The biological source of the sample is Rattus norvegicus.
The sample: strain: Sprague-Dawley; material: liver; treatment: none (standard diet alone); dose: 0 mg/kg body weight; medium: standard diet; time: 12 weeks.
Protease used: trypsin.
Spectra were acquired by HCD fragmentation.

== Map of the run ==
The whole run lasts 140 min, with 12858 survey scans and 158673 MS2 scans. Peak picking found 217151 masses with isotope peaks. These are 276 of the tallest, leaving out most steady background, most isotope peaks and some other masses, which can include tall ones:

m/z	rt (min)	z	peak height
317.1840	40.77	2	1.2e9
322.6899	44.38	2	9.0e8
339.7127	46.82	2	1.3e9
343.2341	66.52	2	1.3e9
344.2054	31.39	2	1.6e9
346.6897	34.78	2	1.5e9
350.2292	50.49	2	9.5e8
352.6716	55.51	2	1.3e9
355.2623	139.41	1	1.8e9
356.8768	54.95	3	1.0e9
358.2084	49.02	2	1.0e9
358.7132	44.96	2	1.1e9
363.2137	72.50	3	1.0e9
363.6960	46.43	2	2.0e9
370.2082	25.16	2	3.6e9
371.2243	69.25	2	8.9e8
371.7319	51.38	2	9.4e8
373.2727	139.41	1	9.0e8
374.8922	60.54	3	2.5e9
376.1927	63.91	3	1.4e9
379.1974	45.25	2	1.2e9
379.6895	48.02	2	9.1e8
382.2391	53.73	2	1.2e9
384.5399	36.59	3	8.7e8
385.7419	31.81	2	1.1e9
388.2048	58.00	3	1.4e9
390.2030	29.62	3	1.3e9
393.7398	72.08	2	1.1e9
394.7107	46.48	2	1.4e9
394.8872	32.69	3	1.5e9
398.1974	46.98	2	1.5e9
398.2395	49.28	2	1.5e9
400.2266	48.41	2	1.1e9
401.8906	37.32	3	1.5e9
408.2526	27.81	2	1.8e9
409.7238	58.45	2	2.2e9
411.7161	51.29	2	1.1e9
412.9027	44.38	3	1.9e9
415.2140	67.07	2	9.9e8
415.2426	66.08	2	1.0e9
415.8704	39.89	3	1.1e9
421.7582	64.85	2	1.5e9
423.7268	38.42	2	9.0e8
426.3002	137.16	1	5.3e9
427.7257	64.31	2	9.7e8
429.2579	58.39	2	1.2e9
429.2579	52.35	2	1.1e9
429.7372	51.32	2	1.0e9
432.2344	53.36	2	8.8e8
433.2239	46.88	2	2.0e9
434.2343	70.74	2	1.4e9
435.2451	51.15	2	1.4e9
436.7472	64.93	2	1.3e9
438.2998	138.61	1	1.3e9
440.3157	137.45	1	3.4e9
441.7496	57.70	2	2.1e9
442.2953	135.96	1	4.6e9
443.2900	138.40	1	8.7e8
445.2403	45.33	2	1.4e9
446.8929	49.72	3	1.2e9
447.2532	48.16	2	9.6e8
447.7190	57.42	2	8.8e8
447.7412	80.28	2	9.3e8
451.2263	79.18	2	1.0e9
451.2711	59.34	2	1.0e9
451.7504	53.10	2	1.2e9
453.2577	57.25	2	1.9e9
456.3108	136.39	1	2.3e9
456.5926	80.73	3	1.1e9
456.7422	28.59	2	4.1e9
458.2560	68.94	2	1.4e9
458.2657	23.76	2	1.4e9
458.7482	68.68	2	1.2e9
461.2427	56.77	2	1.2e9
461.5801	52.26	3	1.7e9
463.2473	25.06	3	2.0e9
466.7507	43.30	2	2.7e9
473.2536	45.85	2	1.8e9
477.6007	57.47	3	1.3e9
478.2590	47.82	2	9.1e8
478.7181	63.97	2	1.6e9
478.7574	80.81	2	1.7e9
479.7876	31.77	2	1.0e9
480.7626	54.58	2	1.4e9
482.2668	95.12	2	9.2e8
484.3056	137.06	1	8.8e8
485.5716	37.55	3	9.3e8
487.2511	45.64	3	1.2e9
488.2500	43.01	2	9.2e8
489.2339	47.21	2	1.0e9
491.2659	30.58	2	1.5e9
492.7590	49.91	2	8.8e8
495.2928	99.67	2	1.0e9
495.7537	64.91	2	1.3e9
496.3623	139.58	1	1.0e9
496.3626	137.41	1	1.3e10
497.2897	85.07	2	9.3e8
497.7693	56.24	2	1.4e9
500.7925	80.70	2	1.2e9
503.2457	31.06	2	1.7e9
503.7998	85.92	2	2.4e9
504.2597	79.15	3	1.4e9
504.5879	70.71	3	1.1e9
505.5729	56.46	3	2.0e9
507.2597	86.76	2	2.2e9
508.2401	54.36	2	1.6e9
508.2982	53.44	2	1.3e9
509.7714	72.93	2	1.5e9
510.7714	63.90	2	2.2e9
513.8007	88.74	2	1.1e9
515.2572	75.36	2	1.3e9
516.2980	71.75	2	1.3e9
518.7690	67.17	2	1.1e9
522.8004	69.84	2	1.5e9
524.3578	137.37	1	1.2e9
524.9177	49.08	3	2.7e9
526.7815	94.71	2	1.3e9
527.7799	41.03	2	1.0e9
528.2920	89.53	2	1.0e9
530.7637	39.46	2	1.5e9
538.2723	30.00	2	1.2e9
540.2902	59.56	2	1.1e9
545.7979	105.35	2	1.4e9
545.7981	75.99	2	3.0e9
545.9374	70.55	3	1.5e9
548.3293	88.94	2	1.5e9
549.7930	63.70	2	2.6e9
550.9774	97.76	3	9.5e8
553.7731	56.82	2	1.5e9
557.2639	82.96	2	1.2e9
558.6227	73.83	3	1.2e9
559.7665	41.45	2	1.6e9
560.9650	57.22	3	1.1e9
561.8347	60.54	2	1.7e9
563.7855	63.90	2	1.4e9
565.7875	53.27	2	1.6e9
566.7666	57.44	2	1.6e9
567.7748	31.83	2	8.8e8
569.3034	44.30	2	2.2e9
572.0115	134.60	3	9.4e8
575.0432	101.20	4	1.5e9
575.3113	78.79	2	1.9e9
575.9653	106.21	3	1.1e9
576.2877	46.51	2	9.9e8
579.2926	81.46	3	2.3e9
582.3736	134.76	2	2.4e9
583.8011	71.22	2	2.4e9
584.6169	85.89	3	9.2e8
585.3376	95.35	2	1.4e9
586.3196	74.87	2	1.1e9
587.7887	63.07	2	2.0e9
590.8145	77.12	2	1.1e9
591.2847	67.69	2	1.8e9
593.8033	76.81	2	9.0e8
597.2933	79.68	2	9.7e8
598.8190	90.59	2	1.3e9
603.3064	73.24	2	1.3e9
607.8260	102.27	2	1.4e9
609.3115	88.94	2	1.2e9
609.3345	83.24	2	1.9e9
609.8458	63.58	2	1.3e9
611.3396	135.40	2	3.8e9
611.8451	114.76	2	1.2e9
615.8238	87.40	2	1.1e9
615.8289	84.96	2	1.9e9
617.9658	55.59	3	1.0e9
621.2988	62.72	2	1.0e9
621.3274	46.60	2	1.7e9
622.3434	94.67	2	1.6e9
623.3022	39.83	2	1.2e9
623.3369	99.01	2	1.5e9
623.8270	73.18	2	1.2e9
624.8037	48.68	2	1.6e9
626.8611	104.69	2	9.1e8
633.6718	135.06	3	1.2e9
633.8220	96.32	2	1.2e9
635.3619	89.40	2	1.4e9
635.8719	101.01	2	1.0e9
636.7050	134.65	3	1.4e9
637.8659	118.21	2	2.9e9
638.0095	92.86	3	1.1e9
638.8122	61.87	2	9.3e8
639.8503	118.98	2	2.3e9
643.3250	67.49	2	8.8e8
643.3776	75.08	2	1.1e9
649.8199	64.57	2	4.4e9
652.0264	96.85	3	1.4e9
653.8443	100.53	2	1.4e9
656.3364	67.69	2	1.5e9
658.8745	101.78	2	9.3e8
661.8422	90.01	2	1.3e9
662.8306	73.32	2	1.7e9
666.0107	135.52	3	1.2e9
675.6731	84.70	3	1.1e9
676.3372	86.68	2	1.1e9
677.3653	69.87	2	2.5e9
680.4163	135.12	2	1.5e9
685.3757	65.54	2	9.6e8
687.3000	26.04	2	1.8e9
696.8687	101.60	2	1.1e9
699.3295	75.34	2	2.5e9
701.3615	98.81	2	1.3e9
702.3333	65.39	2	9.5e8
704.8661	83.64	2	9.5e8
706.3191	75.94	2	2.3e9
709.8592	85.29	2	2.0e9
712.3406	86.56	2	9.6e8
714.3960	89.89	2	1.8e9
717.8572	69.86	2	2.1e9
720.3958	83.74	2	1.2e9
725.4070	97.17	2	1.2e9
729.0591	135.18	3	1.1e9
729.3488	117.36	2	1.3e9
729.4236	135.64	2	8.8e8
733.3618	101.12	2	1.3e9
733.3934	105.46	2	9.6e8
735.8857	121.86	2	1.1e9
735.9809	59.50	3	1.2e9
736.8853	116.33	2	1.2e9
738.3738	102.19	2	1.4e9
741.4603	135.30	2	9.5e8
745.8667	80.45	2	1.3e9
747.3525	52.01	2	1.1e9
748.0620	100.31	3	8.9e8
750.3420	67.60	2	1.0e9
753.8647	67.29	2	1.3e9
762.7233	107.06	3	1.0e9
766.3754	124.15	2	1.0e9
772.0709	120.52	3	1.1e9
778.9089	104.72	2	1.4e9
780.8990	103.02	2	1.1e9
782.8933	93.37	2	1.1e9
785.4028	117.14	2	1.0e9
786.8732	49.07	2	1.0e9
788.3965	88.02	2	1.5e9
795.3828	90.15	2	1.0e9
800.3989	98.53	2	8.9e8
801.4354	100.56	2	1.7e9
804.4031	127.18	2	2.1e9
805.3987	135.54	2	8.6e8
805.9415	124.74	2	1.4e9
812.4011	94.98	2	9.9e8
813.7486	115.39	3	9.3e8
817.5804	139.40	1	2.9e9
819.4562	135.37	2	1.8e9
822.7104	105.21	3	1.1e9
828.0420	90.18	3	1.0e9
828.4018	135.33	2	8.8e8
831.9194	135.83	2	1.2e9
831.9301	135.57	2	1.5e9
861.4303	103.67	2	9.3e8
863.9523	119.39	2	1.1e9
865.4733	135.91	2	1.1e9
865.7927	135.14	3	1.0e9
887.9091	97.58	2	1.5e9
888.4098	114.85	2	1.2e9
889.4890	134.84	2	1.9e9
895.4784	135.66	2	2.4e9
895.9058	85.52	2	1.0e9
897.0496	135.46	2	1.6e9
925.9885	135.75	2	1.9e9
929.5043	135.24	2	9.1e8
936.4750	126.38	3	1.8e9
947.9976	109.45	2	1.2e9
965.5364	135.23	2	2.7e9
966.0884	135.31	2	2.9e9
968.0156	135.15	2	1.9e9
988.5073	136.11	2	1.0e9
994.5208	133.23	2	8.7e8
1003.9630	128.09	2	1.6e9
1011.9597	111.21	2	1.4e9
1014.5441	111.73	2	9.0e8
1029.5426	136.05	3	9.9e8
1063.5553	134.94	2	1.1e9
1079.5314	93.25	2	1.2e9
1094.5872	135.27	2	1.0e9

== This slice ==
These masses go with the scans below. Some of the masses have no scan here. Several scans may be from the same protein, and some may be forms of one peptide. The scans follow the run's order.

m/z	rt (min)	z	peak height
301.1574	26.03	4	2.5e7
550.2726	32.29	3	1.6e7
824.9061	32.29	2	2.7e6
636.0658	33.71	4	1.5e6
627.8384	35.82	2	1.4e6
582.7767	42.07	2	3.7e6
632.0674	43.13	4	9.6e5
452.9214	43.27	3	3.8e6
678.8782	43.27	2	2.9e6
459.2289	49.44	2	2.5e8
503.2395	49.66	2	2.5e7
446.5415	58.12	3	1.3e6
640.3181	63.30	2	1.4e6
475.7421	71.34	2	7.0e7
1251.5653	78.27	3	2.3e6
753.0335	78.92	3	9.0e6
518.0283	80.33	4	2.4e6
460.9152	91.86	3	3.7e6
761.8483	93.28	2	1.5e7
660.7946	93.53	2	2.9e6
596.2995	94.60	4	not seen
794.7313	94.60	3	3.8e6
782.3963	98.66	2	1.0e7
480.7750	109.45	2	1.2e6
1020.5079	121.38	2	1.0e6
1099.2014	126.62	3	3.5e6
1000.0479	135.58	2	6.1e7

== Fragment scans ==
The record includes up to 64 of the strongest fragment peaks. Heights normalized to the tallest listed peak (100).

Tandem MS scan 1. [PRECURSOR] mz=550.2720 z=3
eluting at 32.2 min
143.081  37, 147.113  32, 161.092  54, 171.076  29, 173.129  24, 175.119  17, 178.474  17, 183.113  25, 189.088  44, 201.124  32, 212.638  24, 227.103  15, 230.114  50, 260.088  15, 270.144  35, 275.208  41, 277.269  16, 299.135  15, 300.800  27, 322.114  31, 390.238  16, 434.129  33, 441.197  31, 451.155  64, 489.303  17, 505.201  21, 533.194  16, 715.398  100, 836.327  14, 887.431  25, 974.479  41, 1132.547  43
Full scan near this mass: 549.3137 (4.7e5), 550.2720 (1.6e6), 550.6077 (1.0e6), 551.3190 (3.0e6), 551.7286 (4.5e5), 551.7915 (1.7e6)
Peptide: STVTQSASGDPEVDKK (confidence 99%)
Identified fragments: 147.113 is y1+ | 275.208 is y2+ | 390.238 is y3+ | 489.303 is y4+ | 715.398 is y6+ | 974.479 is y9+ | 1132.547 is y11+ | 189.088 is b2+ | 171.076 is b2-H2O+ | 270.144 is b3-H2O+ | 161.092 is a2+ | 173.129 is TV-CO internal | 183.113 is TV-H2O internal | 201.124 is TV internal | 227.103 is PE internal | 230.114 is TQ internal | 260.088 is SGD internal | 441.197 is DPEV internal

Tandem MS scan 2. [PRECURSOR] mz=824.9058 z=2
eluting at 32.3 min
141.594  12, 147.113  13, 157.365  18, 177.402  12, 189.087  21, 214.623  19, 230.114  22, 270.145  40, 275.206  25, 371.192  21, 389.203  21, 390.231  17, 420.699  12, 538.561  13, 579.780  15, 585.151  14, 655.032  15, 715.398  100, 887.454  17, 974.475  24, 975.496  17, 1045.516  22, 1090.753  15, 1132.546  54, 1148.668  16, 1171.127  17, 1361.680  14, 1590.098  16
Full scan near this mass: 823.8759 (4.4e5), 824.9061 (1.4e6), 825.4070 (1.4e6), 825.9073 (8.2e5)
Same neutral mass as scan 1, at another charge and at about the same time. The peaks in common include scan 1's b2+, y1+, y2+, y3+, y6+, y9+ and y11+.
Peptide: STVTQSASGDPEVDKK (confidence 99%)
Identified fragments: 147.113 is y1+ | 275.206 is y2+ | 390.231 is y3+ | 715.398 is y6+ | 887.454 is y8+ | 974.475 is y9+ | 1045.516 is y10+ | 1132.546 is y11+ | 189.087 is b2+ | 389.203 is b4+ | 270.145 is b3-H2O+ | 371.192 is b4-H2O+ | 230.114 is TQ internal

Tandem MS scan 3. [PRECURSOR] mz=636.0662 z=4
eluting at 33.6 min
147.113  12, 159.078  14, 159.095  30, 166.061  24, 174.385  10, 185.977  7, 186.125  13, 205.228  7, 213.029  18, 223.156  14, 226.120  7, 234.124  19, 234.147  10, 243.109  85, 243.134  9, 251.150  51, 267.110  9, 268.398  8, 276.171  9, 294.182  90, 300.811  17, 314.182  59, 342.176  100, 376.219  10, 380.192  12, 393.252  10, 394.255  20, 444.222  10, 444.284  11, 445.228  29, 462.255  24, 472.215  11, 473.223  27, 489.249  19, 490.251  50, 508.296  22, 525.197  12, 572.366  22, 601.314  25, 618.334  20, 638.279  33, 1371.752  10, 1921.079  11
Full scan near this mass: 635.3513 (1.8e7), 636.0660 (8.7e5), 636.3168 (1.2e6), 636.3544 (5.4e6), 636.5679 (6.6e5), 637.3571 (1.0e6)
Peptide: LHEEEPPQNM(ox)KPHPSSDKPLSK (confidence 90%)
Identified fragments: 147.113 is y1+ | 234.147 is y2+ | 444.284 is y4+ | 251.150 is b2+ | 380.192 is b3+ | 638.279 is b5+ | 472.215 is b8-NH3++ | 223.156 is a2+

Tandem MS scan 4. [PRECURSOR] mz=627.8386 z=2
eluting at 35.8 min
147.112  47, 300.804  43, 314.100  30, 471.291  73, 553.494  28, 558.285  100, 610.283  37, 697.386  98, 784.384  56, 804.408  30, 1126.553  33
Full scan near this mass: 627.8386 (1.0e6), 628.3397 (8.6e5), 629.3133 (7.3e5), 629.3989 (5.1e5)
Peptide: KGSAVDPEPQVK (confidence 90%)
Identified fragments: 147.112 is y1+ | 471.291 is y4+ | 697.386 is y6+ | 558.285 is b6+ | 784.384 is b8+

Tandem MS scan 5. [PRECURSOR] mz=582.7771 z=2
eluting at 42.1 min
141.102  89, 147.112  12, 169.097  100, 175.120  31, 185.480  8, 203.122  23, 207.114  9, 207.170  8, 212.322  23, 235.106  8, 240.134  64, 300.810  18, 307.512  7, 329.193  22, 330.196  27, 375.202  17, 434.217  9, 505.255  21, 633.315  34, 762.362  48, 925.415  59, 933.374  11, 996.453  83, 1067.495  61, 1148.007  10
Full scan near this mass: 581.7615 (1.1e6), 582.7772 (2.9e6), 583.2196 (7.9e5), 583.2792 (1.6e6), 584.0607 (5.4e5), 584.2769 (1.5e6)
Peptide: PAAYEQAQMR (confidence 99%)
Identified fragments: 175.120 is y1+ | 434.217 is y3+ | 505.255 is y4+ | 633.315 is y5+ | 762.362 is y6+ | 925.415 is y7+ | 996.453 is y8+ | 1067.495 is y9+ | 169.097 is b2+ | 240.134 is b3+ | 141.102 is a2+ | 207.114 is AY-CO internal | 235.106 is AY internal

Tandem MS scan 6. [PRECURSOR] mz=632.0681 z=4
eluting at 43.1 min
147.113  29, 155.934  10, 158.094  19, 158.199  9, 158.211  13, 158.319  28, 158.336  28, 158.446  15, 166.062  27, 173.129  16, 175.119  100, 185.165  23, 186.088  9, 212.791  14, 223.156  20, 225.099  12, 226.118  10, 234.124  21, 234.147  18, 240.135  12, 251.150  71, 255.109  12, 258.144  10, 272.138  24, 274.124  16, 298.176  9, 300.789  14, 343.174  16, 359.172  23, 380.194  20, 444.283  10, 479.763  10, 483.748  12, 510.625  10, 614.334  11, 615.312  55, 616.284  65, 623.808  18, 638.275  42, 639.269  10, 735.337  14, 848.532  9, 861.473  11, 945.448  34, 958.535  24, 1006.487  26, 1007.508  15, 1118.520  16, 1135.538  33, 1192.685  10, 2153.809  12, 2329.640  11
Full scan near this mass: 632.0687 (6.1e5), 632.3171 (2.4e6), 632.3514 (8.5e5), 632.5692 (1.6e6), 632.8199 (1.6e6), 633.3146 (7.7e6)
Relative to scan 3, the neutral mass is about 15.99 Da lighter. The peaks in common include that scan's b2+, b3+, b5+, y1+, y2+ and y4+.
Peptide: LHEEEPPQNMKPHPSSDKPLSK (confidence 90%)
Identified fragments: 147.113 is y1+ | 234.147 is y2+ | 444.283 is y4+ | 861.473 is y8+ | 958.535 is y9+ | 479.763 is y9++ | 251.150 is b2+ | 380.194 is b3+ | 638.275 is b5+ | 735.337 is b6+ | 223.156 is a2+ | 298.176 is PLS internal

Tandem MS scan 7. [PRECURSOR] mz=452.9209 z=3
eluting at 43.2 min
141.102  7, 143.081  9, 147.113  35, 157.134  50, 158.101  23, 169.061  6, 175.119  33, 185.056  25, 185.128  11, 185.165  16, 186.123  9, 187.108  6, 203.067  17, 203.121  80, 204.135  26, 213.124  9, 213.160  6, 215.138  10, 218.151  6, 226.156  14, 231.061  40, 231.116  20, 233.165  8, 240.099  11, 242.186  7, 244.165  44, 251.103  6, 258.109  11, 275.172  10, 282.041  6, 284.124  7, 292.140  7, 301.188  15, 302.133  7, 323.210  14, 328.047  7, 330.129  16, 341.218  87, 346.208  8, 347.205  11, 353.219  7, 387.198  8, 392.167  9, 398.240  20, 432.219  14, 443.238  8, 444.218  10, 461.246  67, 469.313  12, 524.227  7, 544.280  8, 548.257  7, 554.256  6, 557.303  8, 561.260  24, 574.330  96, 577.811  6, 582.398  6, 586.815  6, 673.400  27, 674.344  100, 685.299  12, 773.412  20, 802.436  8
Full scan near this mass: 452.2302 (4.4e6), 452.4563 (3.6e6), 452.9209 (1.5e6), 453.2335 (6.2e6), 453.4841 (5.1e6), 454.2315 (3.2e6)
Peptide: AIEQLKEQAAAGK (confidence 99%)
Identified fragments: 147.113 is y1+ | 204.135 is y2+ | 275.172 is y3+ | 346.208 is y4+ | 674.344 is y7+ | 802.436 is y8+ | 586.815 is y11++ | 185.128 is b2+ | 186.123 is y2-H2O+ | 187.108 is y2-NH3+ | 577.811 is y11-H2O++ | 157.134 is a2+
Likely co-fragmented peptide: DDVLNTAR (2+, m/z 452.23): 175.119 is y1+ | 231.061 is b2+ | 330.129 is b3+ | 347.205 is y3+ | 461.246 is y4+ | 574.330 is y5+ | 673.400 is y6+

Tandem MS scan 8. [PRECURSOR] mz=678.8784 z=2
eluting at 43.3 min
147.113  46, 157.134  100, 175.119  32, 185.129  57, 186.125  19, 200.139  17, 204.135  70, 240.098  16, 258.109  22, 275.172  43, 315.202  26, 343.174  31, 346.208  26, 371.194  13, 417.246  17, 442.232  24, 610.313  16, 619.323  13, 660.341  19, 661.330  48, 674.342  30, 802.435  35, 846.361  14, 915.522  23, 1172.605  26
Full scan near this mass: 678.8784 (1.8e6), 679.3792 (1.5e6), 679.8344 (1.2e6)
Same neutral mass as scan 7, in a different charge state and at about the same time. The peaks in common include scan 7's b2+, y1+, y2+, y3+, y4+, y7+ and y8+.
Peptide: AIEQLKEQAAAGK (confidence 99%)
Identified fragments: 147.113 is y1+ | 204.135 is y2+ | 275.172 is y3+ | 346.208 is y4+ | 417.246 is y5+ | 674.342 is y7+ | 802.435 is y8+ | 915.522 is y9+ | 1172.605 is y11+ | 185.129 is b2+ | 442.232 is b4+ | 186.125 is y2-H2O+ | 157.134 is a2+ | 240.098 is EQ-H2O internal | 258.109 is EQ internal | 371.194 is IEQ internal

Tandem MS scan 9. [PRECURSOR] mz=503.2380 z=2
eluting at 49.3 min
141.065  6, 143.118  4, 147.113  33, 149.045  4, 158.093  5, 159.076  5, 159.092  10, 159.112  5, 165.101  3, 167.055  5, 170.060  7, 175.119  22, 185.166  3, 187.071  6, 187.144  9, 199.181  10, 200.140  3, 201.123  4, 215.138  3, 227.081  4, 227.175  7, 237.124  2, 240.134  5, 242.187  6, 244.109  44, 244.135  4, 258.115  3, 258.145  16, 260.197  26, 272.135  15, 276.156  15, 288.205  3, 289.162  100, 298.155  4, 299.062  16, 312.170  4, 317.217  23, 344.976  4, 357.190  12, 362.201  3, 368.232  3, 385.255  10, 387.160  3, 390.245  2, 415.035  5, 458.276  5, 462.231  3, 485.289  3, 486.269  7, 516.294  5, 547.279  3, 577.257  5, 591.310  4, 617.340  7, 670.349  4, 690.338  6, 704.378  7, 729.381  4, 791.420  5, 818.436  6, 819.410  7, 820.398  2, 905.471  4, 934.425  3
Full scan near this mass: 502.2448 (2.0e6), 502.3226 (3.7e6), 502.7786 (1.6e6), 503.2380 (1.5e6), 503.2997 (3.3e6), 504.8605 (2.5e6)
Peptide: ADDSTMPIR (confidence 90%)
Identified fragments: 175.119 is y1+ | 288.205 is y2+ | 385.255 is y3+ | 516.294 is y4+ | 617.340 is y5+ | 704.378 is y6+ | 819.410 is y7+ | 934.425 is y8+ | 187.071 is b2+ | 158.093 is y1-NH3+ | 368.232 is y3-NH3+ | 159.076 is a2+

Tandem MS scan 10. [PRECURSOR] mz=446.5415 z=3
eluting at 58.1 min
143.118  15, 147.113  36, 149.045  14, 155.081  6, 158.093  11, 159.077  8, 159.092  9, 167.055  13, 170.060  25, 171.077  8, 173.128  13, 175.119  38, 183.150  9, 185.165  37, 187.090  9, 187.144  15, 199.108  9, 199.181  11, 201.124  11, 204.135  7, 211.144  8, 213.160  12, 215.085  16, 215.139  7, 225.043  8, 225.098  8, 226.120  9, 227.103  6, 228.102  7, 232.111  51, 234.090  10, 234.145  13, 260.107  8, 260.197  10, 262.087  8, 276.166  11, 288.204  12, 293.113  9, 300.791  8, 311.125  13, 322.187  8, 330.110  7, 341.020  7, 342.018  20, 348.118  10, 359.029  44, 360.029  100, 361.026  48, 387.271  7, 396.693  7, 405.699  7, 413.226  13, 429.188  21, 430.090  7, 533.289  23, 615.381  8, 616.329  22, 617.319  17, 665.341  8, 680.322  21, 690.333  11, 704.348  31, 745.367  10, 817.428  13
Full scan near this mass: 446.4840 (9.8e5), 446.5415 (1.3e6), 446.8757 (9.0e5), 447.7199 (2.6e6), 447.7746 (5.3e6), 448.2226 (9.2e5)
Peptide: C(cam)VC(cam)TLSGFHTR (confidence 99%)
Identified fragments: 175.119 is y1+ | 276.166 is y2+ | 413.226 is y3+ | 617.319 is y5+ | 704.348 is y6+ | 817.428 is y7+ | 260.107 is b2+ | 158.093 is y1-NH3+ | 232.111 is a2+

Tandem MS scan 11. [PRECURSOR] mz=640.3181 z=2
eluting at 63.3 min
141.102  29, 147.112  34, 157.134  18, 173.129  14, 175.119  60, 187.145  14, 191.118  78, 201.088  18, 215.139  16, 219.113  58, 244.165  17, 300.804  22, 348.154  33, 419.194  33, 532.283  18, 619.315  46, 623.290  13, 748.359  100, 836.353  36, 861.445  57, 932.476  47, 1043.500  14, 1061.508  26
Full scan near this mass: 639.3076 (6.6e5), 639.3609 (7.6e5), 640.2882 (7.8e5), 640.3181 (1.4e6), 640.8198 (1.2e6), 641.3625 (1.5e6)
Peptide: AFEAIESAQSAR (confidence 99%)
Identified fragments: 175.119 is y1+ | 619.315 is y6+ | 861.445 is y8+ | 932.476 is y9+ | 1061.508 is y10+ | 219.113 is b2+ | 348.154 is b3+ | 419.194 is b4+ | 532.283 is b5+ | 748.359 is b7+ | 1043.500 is y10-H2O+ | 191.118 is a2+ | 201.088 is EA internal

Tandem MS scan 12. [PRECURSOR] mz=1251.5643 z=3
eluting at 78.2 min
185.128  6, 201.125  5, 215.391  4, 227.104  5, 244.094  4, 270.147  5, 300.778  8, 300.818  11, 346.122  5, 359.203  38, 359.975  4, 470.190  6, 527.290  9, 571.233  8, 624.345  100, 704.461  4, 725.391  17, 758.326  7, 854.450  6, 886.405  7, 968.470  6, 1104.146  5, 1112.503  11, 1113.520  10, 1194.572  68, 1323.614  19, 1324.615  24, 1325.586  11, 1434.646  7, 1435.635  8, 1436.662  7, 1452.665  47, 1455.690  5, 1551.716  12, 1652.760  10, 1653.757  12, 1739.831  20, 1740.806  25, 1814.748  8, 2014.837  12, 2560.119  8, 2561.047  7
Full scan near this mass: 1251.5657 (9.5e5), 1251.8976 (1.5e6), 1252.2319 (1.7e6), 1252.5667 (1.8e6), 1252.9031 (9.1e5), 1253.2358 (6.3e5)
Peptide: LAEGEEEKPEPDGSSEESISTVEEPENETPPAPSR (confidence 99%)
Identified fragments: 359.203 is y3+ | 527.290 is y5+ | 624.345 is y6+ | 725.391 is y7+ | 854.450 is y8+ | 968.470 is y9+ | 1194.572 is y11+ | 1323.614 is y12+ | 1452.665 is y13+ | 1551.716 is y14+ | 1652.760 is y15+ | 1739.831 is y16+ | 185.128 is b2+ | 758.326 is b7+ | 886.405 is b8+ | 1112.503 is b10+ | 1324.615 is b12+ | 1434.646 is y13-H2O+ | 1435.635 is y13-NH3+ | 227.104 is PE internal | 244.094 is EN internal | 346.122 is SEE internal | 470.190 is EPEN internal | 571.233 is PENET internal | 1653.757 is y15+ iso1

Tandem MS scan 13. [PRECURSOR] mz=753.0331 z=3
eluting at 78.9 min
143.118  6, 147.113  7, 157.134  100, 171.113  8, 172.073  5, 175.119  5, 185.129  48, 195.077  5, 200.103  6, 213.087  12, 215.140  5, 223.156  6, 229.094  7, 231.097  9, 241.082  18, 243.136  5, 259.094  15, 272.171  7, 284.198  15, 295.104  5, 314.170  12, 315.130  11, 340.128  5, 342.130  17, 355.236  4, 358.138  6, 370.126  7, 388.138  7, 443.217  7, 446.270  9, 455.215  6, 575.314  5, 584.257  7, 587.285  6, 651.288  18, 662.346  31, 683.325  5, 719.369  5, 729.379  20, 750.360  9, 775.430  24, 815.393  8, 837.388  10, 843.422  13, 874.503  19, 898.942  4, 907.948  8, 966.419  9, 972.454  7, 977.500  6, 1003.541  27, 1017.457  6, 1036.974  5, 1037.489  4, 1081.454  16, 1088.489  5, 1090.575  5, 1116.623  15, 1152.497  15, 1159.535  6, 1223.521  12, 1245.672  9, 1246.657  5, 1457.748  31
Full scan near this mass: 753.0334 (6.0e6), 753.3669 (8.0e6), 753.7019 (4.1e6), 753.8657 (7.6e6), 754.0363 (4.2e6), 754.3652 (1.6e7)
Peptide: AIEEEGGNPDEIEVISEGNKK (confidence 99%)
Identified fragments: 147.113 is y1+ | 446.270 is y4+ | 575.314 is y5+ | 662.346 is y6+ | 775.430 is y7+ | 874.503 is y8+ | 1003.541 is y9+ | 1116.623 is y10+ | 1245.672 is y11+ | 1457.748 is y13+ | 729.379 is y13++ | 843.422 is y16++ | 907.948 is y17++ | 972.454 is y18++ | 1036.974 is y19++ | 185.129 is b2+ | 314.170 is b3+ | 443.217 is b4+ | 898.942 is y17-H2O++ | 157.134 is a2+ | 172.073 is GN internal | 213.087 is PD internal | 215.140 is IE-CO internal | 229.094 is GGN internal | 231.097 is EE-CO internal | 241.082 is EE-H2O internal | 243.136 is IE internal | 259.094 is EE internal | 342.130 is PDE internal | 358.138 is EGGN internal | 370.126 is EEE-H2O internal | 388.138 is EEE internal | 455.215 is PDEI internal | 584.257 is PDEIE internal | 683.325 is PDEIEV internal
Likely co-fragmented peptide: GILAADESVGTM(ox)GNR (2+, m/z 753.86): 171.113 is b2+ | 175.119 is y1+ | 284.198 is b3+ | 355.236 is b4+ | 651.288 is y6+ | 750.360 is y7+ | 837.388 is y8+ | 1081.454 is y10+ | 1152.497 is y11+

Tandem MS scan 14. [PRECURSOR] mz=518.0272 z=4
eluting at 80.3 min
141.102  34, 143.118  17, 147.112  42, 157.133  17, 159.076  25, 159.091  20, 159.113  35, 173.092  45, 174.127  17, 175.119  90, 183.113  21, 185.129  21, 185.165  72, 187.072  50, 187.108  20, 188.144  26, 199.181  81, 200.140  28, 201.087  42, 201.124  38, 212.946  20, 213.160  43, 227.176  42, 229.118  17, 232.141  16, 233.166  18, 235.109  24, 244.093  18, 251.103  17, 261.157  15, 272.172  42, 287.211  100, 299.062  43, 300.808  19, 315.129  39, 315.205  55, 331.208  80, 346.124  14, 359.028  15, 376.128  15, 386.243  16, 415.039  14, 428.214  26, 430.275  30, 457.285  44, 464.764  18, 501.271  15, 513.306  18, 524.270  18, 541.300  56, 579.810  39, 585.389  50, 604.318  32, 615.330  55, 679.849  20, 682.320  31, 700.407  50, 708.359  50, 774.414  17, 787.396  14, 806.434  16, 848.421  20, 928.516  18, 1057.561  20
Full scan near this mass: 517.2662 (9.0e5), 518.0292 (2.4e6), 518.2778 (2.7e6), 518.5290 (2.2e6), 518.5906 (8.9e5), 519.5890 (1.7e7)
Peptide: ILAENLGEATEDIDKGKPR (confidence 99%)
Identified fragments: 175.119 is y1+ | 272.172 is y2+ | 457.285 is y4+ | 585.389 is y5+ | 700.407 is y6+ | 928.516 is y8+ | 464.764 is y8++ | 1057.561 is y9+ | 579.810 is y10++ | 615.330 is y11++ | 679.849 is y12++ | 708.359 is y13++ | 227.176 is b2+ | 541.300 is b5+ | 524.270 is b5-NH3+ | 199.181 is a2+ | 513.306 is a5+ | 315.129 is AEN internal | 346.124 is TED internal | 428.214 is LAEN internal

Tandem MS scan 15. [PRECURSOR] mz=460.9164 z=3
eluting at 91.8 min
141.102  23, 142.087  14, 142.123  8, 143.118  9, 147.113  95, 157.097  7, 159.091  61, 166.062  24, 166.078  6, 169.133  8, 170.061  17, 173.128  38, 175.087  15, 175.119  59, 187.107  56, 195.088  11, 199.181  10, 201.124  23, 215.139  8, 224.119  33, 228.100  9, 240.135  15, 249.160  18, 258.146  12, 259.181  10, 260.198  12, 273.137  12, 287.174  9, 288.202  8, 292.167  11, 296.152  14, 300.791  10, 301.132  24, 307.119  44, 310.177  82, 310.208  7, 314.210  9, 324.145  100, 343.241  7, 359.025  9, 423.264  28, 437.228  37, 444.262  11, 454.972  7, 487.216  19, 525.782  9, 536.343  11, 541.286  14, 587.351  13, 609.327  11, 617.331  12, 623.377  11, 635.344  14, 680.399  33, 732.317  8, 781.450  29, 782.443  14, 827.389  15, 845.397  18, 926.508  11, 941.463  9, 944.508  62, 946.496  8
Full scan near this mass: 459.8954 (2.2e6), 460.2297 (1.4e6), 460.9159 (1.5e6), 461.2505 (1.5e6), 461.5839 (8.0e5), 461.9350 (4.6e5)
Peptide: IWHYTGSLLYK (confidence 99%)
Identified fragments: 147.113 is y1+ | 310.177 is y2+ | 423.264 is y3+ | 536.343 is y4+ | 623.377 is y5+ | 680.399 is y6+ | 781.450 is y7+ | 944.508 is y8+ | 541.286 is y9++ | 437.228 is b3+ | 845.397 is b7+ | 292.167 is y2-H2O+ | 926.508 is y8-H2O+ | 827.389 is b7-H2O+ | 240.135 is GSL-H2O internal | 258.146 is GSL internal | 314.210 is SLL internal | 159.091 is imm(W)

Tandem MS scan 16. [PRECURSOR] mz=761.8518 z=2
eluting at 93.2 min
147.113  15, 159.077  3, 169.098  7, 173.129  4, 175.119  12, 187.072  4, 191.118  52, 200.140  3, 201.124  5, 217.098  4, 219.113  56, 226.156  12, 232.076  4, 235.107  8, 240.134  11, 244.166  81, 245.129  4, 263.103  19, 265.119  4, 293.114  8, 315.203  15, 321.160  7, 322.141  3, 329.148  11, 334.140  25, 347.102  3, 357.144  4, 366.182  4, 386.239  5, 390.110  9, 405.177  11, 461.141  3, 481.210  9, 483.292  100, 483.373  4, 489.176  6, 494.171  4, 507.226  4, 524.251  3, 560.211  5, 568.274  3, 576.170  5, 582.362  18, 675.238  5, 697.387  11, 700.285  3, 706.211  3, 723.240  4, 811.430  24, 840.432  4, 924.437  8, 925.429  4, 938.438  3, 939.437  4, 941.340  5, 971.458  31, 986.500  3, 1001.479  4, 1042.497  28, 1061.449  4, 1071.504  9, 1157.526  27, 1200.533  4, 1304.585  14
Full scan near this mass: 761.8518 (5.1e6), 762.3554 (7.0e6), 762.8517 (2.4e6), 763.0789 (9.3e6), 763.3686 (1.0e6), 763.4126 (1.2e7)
Peptide: FAFDAC(cam)NDVPAAPK (confidence 99%)
Identified fragments: 147.113 is y1+ | 244.166 is y2+ | 315.203 is y3+ | 386.239 is y4+ | 483.292 is y5+ | 582.362 is y6+ | 697.387 is y7+ | 811.430 is y8+ | 971.458 is y9+ | 1042.497 is y10+ | 1157.526 is y11+ | 1304.585 is y12+ | 219.113 is b2+ | 366.182 is b3+ | 481.210 is b4+ | 941.340 is b8+ | 226.156 is y2-H2O+ | 191.118 is a2+ | 159.077 is DA-CO internal | 169.098 is PA internal | 187.072 is DA internal | 232.076 is AC(cam) internal | 235.107 is FD-CO internal | 240.134 is PAA internal | 263.103 is FD internal | 329.148 is NDV internal | 334.140 is AFD internal | 347.102 is DAC(cam) internal | 390.110 is C(cam)ND internal | 405.177 is AFDA internal | 461.141 is DAC(cam)N internal | 489.176 is C(cam)NDV internal | 494.171 is FDAC(cam) internal

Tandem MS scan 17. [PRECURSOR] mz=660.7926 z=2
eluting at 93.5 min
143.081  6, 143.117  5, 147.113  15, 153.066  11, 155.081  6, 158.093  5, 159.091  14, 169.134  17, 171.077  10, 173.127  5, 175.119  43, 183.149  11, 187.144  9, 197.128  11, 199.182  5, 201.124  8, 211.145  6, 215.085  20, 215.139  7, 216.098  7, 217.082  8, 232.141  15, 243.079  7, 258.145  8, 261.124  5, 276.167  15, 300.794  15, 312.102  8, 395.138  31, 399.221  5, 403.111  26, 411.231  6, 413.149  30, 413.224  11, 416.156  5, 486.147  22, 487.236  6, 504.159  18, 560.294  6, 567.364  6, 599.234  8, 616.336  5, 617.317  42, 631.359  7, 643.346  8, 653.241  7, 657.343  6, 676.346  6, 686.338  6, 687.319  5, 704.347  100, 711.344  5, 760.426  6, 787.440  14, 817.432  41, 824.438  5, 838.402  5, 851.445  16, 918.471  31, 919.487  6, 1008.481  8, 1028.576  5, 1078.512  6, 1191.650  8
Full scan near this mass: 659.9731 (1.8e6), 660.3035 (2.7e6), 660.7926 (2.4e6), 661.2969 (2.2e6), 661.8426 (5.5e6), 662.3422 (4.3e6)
Against scan 10, the neutral mass is about 17.03 Da lighter. The peaks in common include that scan's y1+, y2+, y3+, y5+, y6+ and y7+. Moved by the same mass: that scan's b2+ to 243.079.
Peptide: C(pyrocam)VC(cam)TLSGFHTR (confidence 75%)
Identified fragments: 175.119 is y1+ | 276.167 is y2+ | 413.224 is y3+ | 560.294 is y4+ | 617.317 is y5+ | 704.347 is y6+ | 817.432 is y7+ | 918.471 is y8+ | 1078.512 is y9+ | 243.079 is b2+ | 403.111 is b3+ | 504.159 is b4+ | 158.093 is y1-NH3+ | 686.338 is y6-H2O+ | 687.319 is y6-NH3+ | 486.147 is b4-H2O+ | 599.234 is b5-H2O+ | 215.085 is a2+ | 173.127 is LS-CO internal | 187.144 is TL-CO internal | 197.128 is TL-H2O internal | 201.124 is LS internal | 215.139 is TL internal | 258.145 is LSG internal

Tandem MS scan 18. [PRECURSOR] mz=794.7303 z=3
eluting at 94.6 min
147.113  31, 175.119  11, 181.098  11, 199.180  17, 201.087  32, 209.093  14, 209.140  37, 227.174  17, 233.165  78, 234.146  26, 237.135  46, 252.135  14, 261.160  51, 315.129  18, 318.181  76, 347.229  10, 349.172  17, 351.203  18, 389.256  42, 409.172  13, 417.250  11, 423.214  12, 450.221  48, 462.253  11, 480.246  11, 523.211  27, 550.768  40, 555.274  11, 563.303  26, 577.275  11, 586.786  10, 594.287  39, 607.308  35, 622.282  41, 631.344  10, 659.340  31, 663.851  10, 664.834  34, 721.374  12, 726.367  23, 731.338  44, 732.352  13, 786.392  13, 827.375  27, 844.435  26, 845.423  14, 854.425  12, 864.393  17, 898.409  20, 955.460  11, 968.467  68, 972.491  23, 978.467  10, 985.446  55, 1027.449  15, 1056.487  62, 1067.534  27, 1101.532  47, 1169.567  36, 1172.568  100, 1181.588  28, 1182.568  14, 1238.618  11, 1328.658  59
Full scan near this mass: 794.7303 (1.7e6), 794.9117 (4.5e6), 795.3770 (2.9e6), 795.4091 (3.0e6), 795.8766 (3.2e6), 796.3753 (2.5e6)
Peptide: HVVWHPSQELLASASYDDTVK (confidence 99%)
Identified fragments: 147.113 is y1+ | 347.229 is y3+ | 462.253 is y4+ | 827.375 is y7+ | 898.409 is y8+ | 985.446 is y9+ | 1056.487 is y10+ | 1169.567 is y11+ | 237.135 is b2+ | 659.340 is b5+ | 550.768 is b9++ | 607.308 is b10++ | 663.851 is b11++ | 209.140 is a2+ | 631.344 is a5+ | 409.172 is SASY internal | 423.214 is VWH internal | 555.274 is PSQEL internal

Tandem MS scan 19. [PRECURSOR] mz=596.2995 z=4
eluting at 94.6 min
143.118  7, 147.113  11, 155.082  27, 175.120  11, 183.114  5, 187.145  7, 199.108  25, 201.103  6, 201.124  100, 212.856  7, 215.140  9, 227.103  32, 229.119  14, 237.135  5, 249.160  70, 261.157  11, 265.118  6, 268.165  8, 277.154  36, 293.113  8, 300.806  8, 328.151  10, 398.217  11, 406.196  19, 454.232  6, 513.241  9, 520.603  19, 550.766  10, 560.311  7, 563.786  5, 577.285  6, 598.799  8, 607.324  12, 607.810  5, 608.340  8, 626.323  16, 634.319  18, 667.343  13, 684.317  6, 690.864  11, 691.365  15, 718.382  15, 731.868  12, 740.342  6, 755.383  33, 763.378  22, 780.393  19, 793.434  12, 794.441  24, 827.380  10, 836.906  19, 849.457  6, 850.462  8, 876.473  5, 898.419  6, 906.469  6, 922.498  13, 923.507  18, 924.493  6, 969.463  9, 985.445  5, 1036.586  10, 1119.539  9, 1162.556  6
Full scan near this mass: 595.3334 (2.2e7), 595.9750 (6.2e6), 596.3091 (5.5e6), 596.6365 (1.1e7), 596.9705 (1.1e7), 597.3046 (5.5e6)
Same neutral mass as scan 18, in a different charge state and at about the same time. Shared peaks include that scan's b2+, b9++, y1+, y7+, y8+ and y9+.
Peptide: HVVWHPSQELLASASYDDTVK (confidence 90%)
Identified fragments: 147.113 is y1+ | 577.285 is y5+ | 740.342 is y6+ | 827.380 is y7+ | 898.419 is y8+ | 985.445 is y9+ | 237.135 is b2+ | 550.766 is b9++ | 598.799 is b10-NH3++ | 690.864 is b12-NH3++ | 691.365 is b12-NH3++ iso1
Likely co-fragmented peptide: DLPETLNELHLDHNK (3+, m/z 596.64): 229.119 is b2+ | 261.157 is y2+ | 398.217 is y3+ | 513.241 is y4+ | 626.323 is y5+ | 876.473 is y7+

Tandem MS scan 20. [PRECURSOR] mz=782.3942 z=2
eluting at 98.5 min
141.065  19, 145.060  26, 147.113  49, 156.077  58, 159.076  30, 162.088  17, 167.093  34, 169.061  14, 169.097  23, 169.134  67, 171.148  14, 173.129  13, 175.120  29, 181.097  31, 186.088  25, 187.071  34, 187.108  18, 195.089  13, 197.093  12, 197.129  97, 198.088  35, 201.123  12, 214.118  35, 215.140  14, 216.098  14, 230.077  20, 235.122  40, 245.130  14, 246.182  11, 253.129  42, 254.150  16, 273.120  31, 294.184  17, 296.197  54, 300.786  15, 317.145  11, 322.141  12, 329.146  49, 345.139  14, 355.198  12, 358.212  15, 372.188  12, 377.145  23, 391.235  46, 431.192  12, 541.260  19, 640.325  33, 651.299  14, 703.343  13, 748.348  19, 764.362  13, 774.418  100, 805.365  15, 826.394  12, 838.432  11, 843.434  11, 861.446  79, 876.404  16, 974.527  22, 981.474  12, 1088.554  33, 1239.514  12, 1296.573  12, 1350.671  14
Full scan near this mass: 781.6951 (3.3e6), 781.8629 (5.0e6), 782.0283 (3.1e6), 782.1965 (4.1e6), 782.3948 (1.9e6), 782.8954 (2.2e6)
Peptide: VNDFNLSPGTQPFK (confidence 99%)
Identified fragments: 147.113 is y1+ | 294.184 is y2+ | 391.235 is y3+ | 774.418 is y7+ | 861.446 is y8+ | 974.527 is y9+ | 1350.671 is y12+ | 214.118 is b2+ | 329.146 is b3+ | 703.343 is b6+ | 843.434 is y8-H2O+ | 197.093 is b2-NH3+ | 355.198 is LSPG internal | 377.145 is NDF internal

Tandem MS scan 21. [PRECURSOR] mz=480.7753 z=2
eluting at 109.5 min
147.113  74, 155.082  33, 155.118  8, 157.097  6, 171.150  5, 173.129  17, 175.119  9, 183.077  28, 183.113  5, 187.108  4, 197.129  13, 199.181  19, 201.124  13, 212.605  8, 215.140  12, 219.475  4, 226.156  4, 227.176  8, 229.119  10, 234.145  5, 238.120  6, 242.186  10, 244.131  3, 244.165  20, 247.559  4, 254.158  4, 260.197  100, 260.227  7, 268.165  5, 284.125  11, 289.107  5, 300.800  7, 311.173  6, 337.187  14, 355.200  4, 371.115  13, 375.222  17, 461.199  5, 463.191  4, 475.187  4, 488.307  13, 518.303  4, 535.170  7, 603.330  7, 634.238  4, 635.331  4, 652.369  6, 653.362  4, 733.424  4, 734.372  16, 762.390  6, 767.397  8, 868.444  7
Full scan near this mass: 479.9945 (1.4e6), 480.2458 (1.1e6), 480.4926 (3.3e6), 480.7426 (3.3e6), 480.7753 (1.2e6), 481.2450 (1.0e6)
Peptide: LLMDIDLK (confidence 99%)
Identified fragments: 147.113 is y1+ | 260.197 is y2+ | 375.222 is y3+ | 488.307 is y4+ | 603.330 is y5+ | 734.372 is y6+ | 227.176 is b2+ | 242.186 is y2-H2O+ | 199.181 is a2+ | 201.124 is DI-CO internal | 229.119 is DI internal | 475.187 is MDID internal

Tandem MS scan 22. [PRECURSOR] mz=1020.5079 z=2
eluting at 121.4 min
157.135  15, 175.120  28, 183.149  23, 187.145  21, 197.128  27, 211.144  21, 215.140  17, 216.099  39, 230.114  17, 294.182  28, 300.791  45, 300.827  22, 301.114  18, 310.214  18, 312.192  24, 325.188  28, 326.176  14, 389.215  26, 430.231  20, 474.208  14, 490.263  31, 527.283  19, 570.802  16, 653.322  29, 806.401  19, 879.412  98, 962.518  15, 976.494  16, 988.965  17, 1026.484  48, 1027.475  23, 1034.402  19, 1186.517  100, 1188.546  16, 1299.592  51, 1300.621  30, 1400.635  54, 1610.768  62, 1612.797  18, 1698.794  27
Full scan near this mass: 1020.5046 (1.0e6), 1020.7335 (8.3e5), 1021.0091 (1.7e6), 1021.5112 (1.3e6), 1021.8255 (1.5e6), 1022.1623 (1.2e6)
Peptide: ITQSPLTIC(cam)FPEYTGANK (confidence 99%)
Identified fragments: 389.215 is y4+ | 490.263 is y5+ | 653.322 is y6+ | 879.412 is y8+ | 1026.484 is y9+ | 1186.517 is y10+ | 1299.592 is y11+ | 1400.635 is y12+ | 1610.768 is y14+ | 215.140 is b2+ | 430.231 is b4+ | 527.283 is b5+ | 197.128 is b2-H2O+ | 325.188 is b3-H2O+ | 326.176 is b3-NH3+ | 187.145 is a2+ | 183.149 is PL-CO internal | 211.144 is PL internal | 216.099 is QS internal | 230.114 is TQ internal | 294.182 is PLT-H2O internal | 312.192 is PLT internal

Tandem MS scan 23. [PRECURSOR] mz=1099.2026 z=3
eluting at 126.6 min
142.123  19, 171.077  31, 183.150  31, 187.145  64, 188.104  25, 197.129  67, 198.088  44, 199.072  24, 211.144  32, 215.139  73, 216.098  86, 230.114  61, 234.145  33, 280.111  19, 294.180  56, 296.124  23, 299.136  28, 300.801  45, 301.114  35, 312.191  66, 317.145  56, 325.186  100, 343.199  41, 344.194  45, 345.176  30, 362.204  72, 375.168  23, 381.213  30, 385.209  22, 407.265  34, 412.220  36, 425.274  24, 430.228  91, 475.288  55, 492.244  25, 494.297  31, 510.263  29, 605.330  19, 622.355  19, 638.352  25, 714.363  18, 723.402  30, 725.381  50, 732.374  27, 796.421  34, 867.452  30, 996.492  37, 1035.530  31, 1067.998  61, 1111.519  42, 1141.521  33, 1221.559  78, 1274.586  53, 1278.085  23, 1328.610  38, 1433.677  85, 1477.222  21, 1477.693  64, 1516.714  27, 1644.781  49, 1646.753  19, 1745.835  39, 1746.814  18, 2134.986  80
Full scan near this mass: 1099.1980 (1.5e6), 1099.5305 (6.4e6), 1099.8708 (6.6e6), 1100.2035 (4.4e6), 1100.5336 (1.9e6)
Compared with scan 22, this peptide measures about 1255.58 Da heavier. Recurring here: that scan's b2+ and b4+. Shifted by that mass: scan 22's y4+ to 1644.781 (y15+ here), y5+ to 1745.835 (y16+ here), y8+ to 2134.986 (y19+ here).
Peptide: ITQSPLTIC(cam)FPEYTGANKYDEAASYIQSK (confidence 99%)
Identified fragments: 234.145 is y2+ | 362.204 is y3+ | 475.288 is y4+ | 638.352 is y5+ | 725.381 is y6+ | 796.421 is y7+ | 867.452 is y8+ | 996.492 is y9+ | 1111.519 is y10+ | 1274.586 is y11+ | 1516.714 is y13+ | 1644.781 is y15+ | 1745.835 is y16+ | 2134.986 is y19+ | 1067.998 is y19++ | 1141.521 is y20++ | 1221.559 is y21++ | 1278.085 is y22++ | 1328.610 is y23++ | 1433.677 is y25++ | 1477.222 is y26++ | 215.139 is b2+ | 343.199 is b3+ | 430.228 is b4+ | 344.194 is y3-H2O+ | 345.176 is y3-NH3+ | 197.129 is b2-H2O+ | 325.186 is b3-H2O+ | 412.220 is b4-H2O+ | 510.263 is b5-NH3+ | 622.355 is b6-H2O+ | 723.402 is b7-H2O+ | 187.145 is a2+ | 183.150 is PL-CO internal | 188.104 is QS-CO internal | 198.088 is QS-H2O internal | 211.144 is PL internal | 216.098 is QS internal | 230.114 is TQ internal | 294.180 is PLT-H2O internal | 299.136 is TQS-H2O internal | 312.191 is PLT internal | 317.145 is TQS internal | 375.168 is TIC(cam) internal | 425.274 is PLTI internal | 492.244 is SYIQ internal | 732.374 is PLTIC(cam)F internal

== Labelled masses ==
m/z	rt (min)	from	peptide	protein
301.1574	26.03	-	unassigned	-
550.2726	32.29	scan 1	STVTQSASGDPEVDKK	Eif2a
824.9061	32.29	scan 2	STVTQSASGDPEVDKK	Eif2a
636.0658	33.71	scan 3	LHEEEPPQNM(ox)KPHPSSDKPLSK	Eif2a
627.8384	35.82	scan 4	KGSAVDPEPQVK	Hp1bp3
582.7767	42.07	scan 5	PAAYEQAQMR	Bcap29
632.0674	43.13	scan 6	LHEEEPPQNMKPHPSSDKPLSK	Eif2a
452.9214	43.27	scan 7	AIEQLKEQAAAGK	Eif2a
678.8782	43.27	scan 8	AIEQLKEQAAAGK	Eif2a
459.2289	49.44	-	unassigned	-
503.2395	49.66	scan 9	ADDSTMPIR	Hp1bp3
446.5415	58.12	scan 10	C(cam)VC(cam)TLSGFHTR	Ciao1
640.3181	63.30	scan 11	AFEAIESAQSAR	Vps13c
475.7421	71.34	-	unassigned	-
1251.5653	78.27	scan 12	LAEGEEEKPEPDGSSEESISTVEEPENETPPAPSR	Hp1bp3
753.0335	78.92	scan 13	AIEEEGGNPDEIEVISEGNKK	Safb
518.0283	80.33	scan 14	ILAENLGEATEDIDKGKPR	Vps13c
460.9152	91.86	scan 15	IWHYTGSLLYK	Eif2a
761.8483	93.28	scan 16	FAFDAC(cam)NDVPAAPK	Safb
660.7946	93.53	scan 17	C(pyrocam)VC(cam)TLSGFHTR (uncertain)	Ciao1, if the peptide is right
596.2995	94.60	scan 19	HVVWHPSQELLASASYDDTVK	Ciao1
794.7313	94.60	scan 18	HVVWHPSQELLASASYDDTVK	Ciao1
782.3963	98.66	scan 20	VNDFNLSPGTQPFK	Eif2a
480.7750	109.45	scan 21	LLMDIDLK	Vps13c
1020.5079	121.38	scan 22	ITQSPLTIC(cam)FPEYTGANK	Gnai2
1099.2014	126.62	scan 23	ITQSPLTIC(cam)FPEYTGANKYDEAASYIQSK	Gnai2
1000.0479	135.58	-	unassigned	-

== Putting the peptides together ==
- Scans 1, 2, 3, 6, 7, 8, 15 and 20: 5 peptides of Eukaryotic translation initiation factor 2A (Eif2a, A0A8I6GH40). These scans cover residues 217-230, 436-446, 508-529, 564-579 and 589-601 of its 628 residues.
- Scans 4, 9 and 12: 3 peptides of Heterochromatin protein 1-binding protein 3 (Hp1bp3, Q6P747). These scans cover residues 34-42, 57-91 and 245-256 of its 553 residues.
- Scans 10, 18 and 19: 2 peptides of Probable cytosolic iron-sulfur protein assembly protein CIAO1 (Ciao1, Q5M7T1). These scans cover residues 155-175 and 243-253 of its 339 residues. Scan 17 may belong here too.
- Scans 11, 14 and 21: 3 peptides of Vacuolar protein sorting 13 homolog C (Vps13c, A0A8I5ZMR7). These scans cover residues 1341-1359, 1728-1735 and 3694-3705 of its 3718 residues.
- Scans 13 and 16: 2 peptides of Scaffold attachment factor B1 (Safb, O88453). These scans cover residues 64-84 and 379-392 of its 931 residues.
- Scans 22 and 23: 2 peptides of Guanine nucleotide-binding protein G(i) subunit alpha-2 (Gnai2, P04897). These scans cover residues 279-307 of its 355 residues.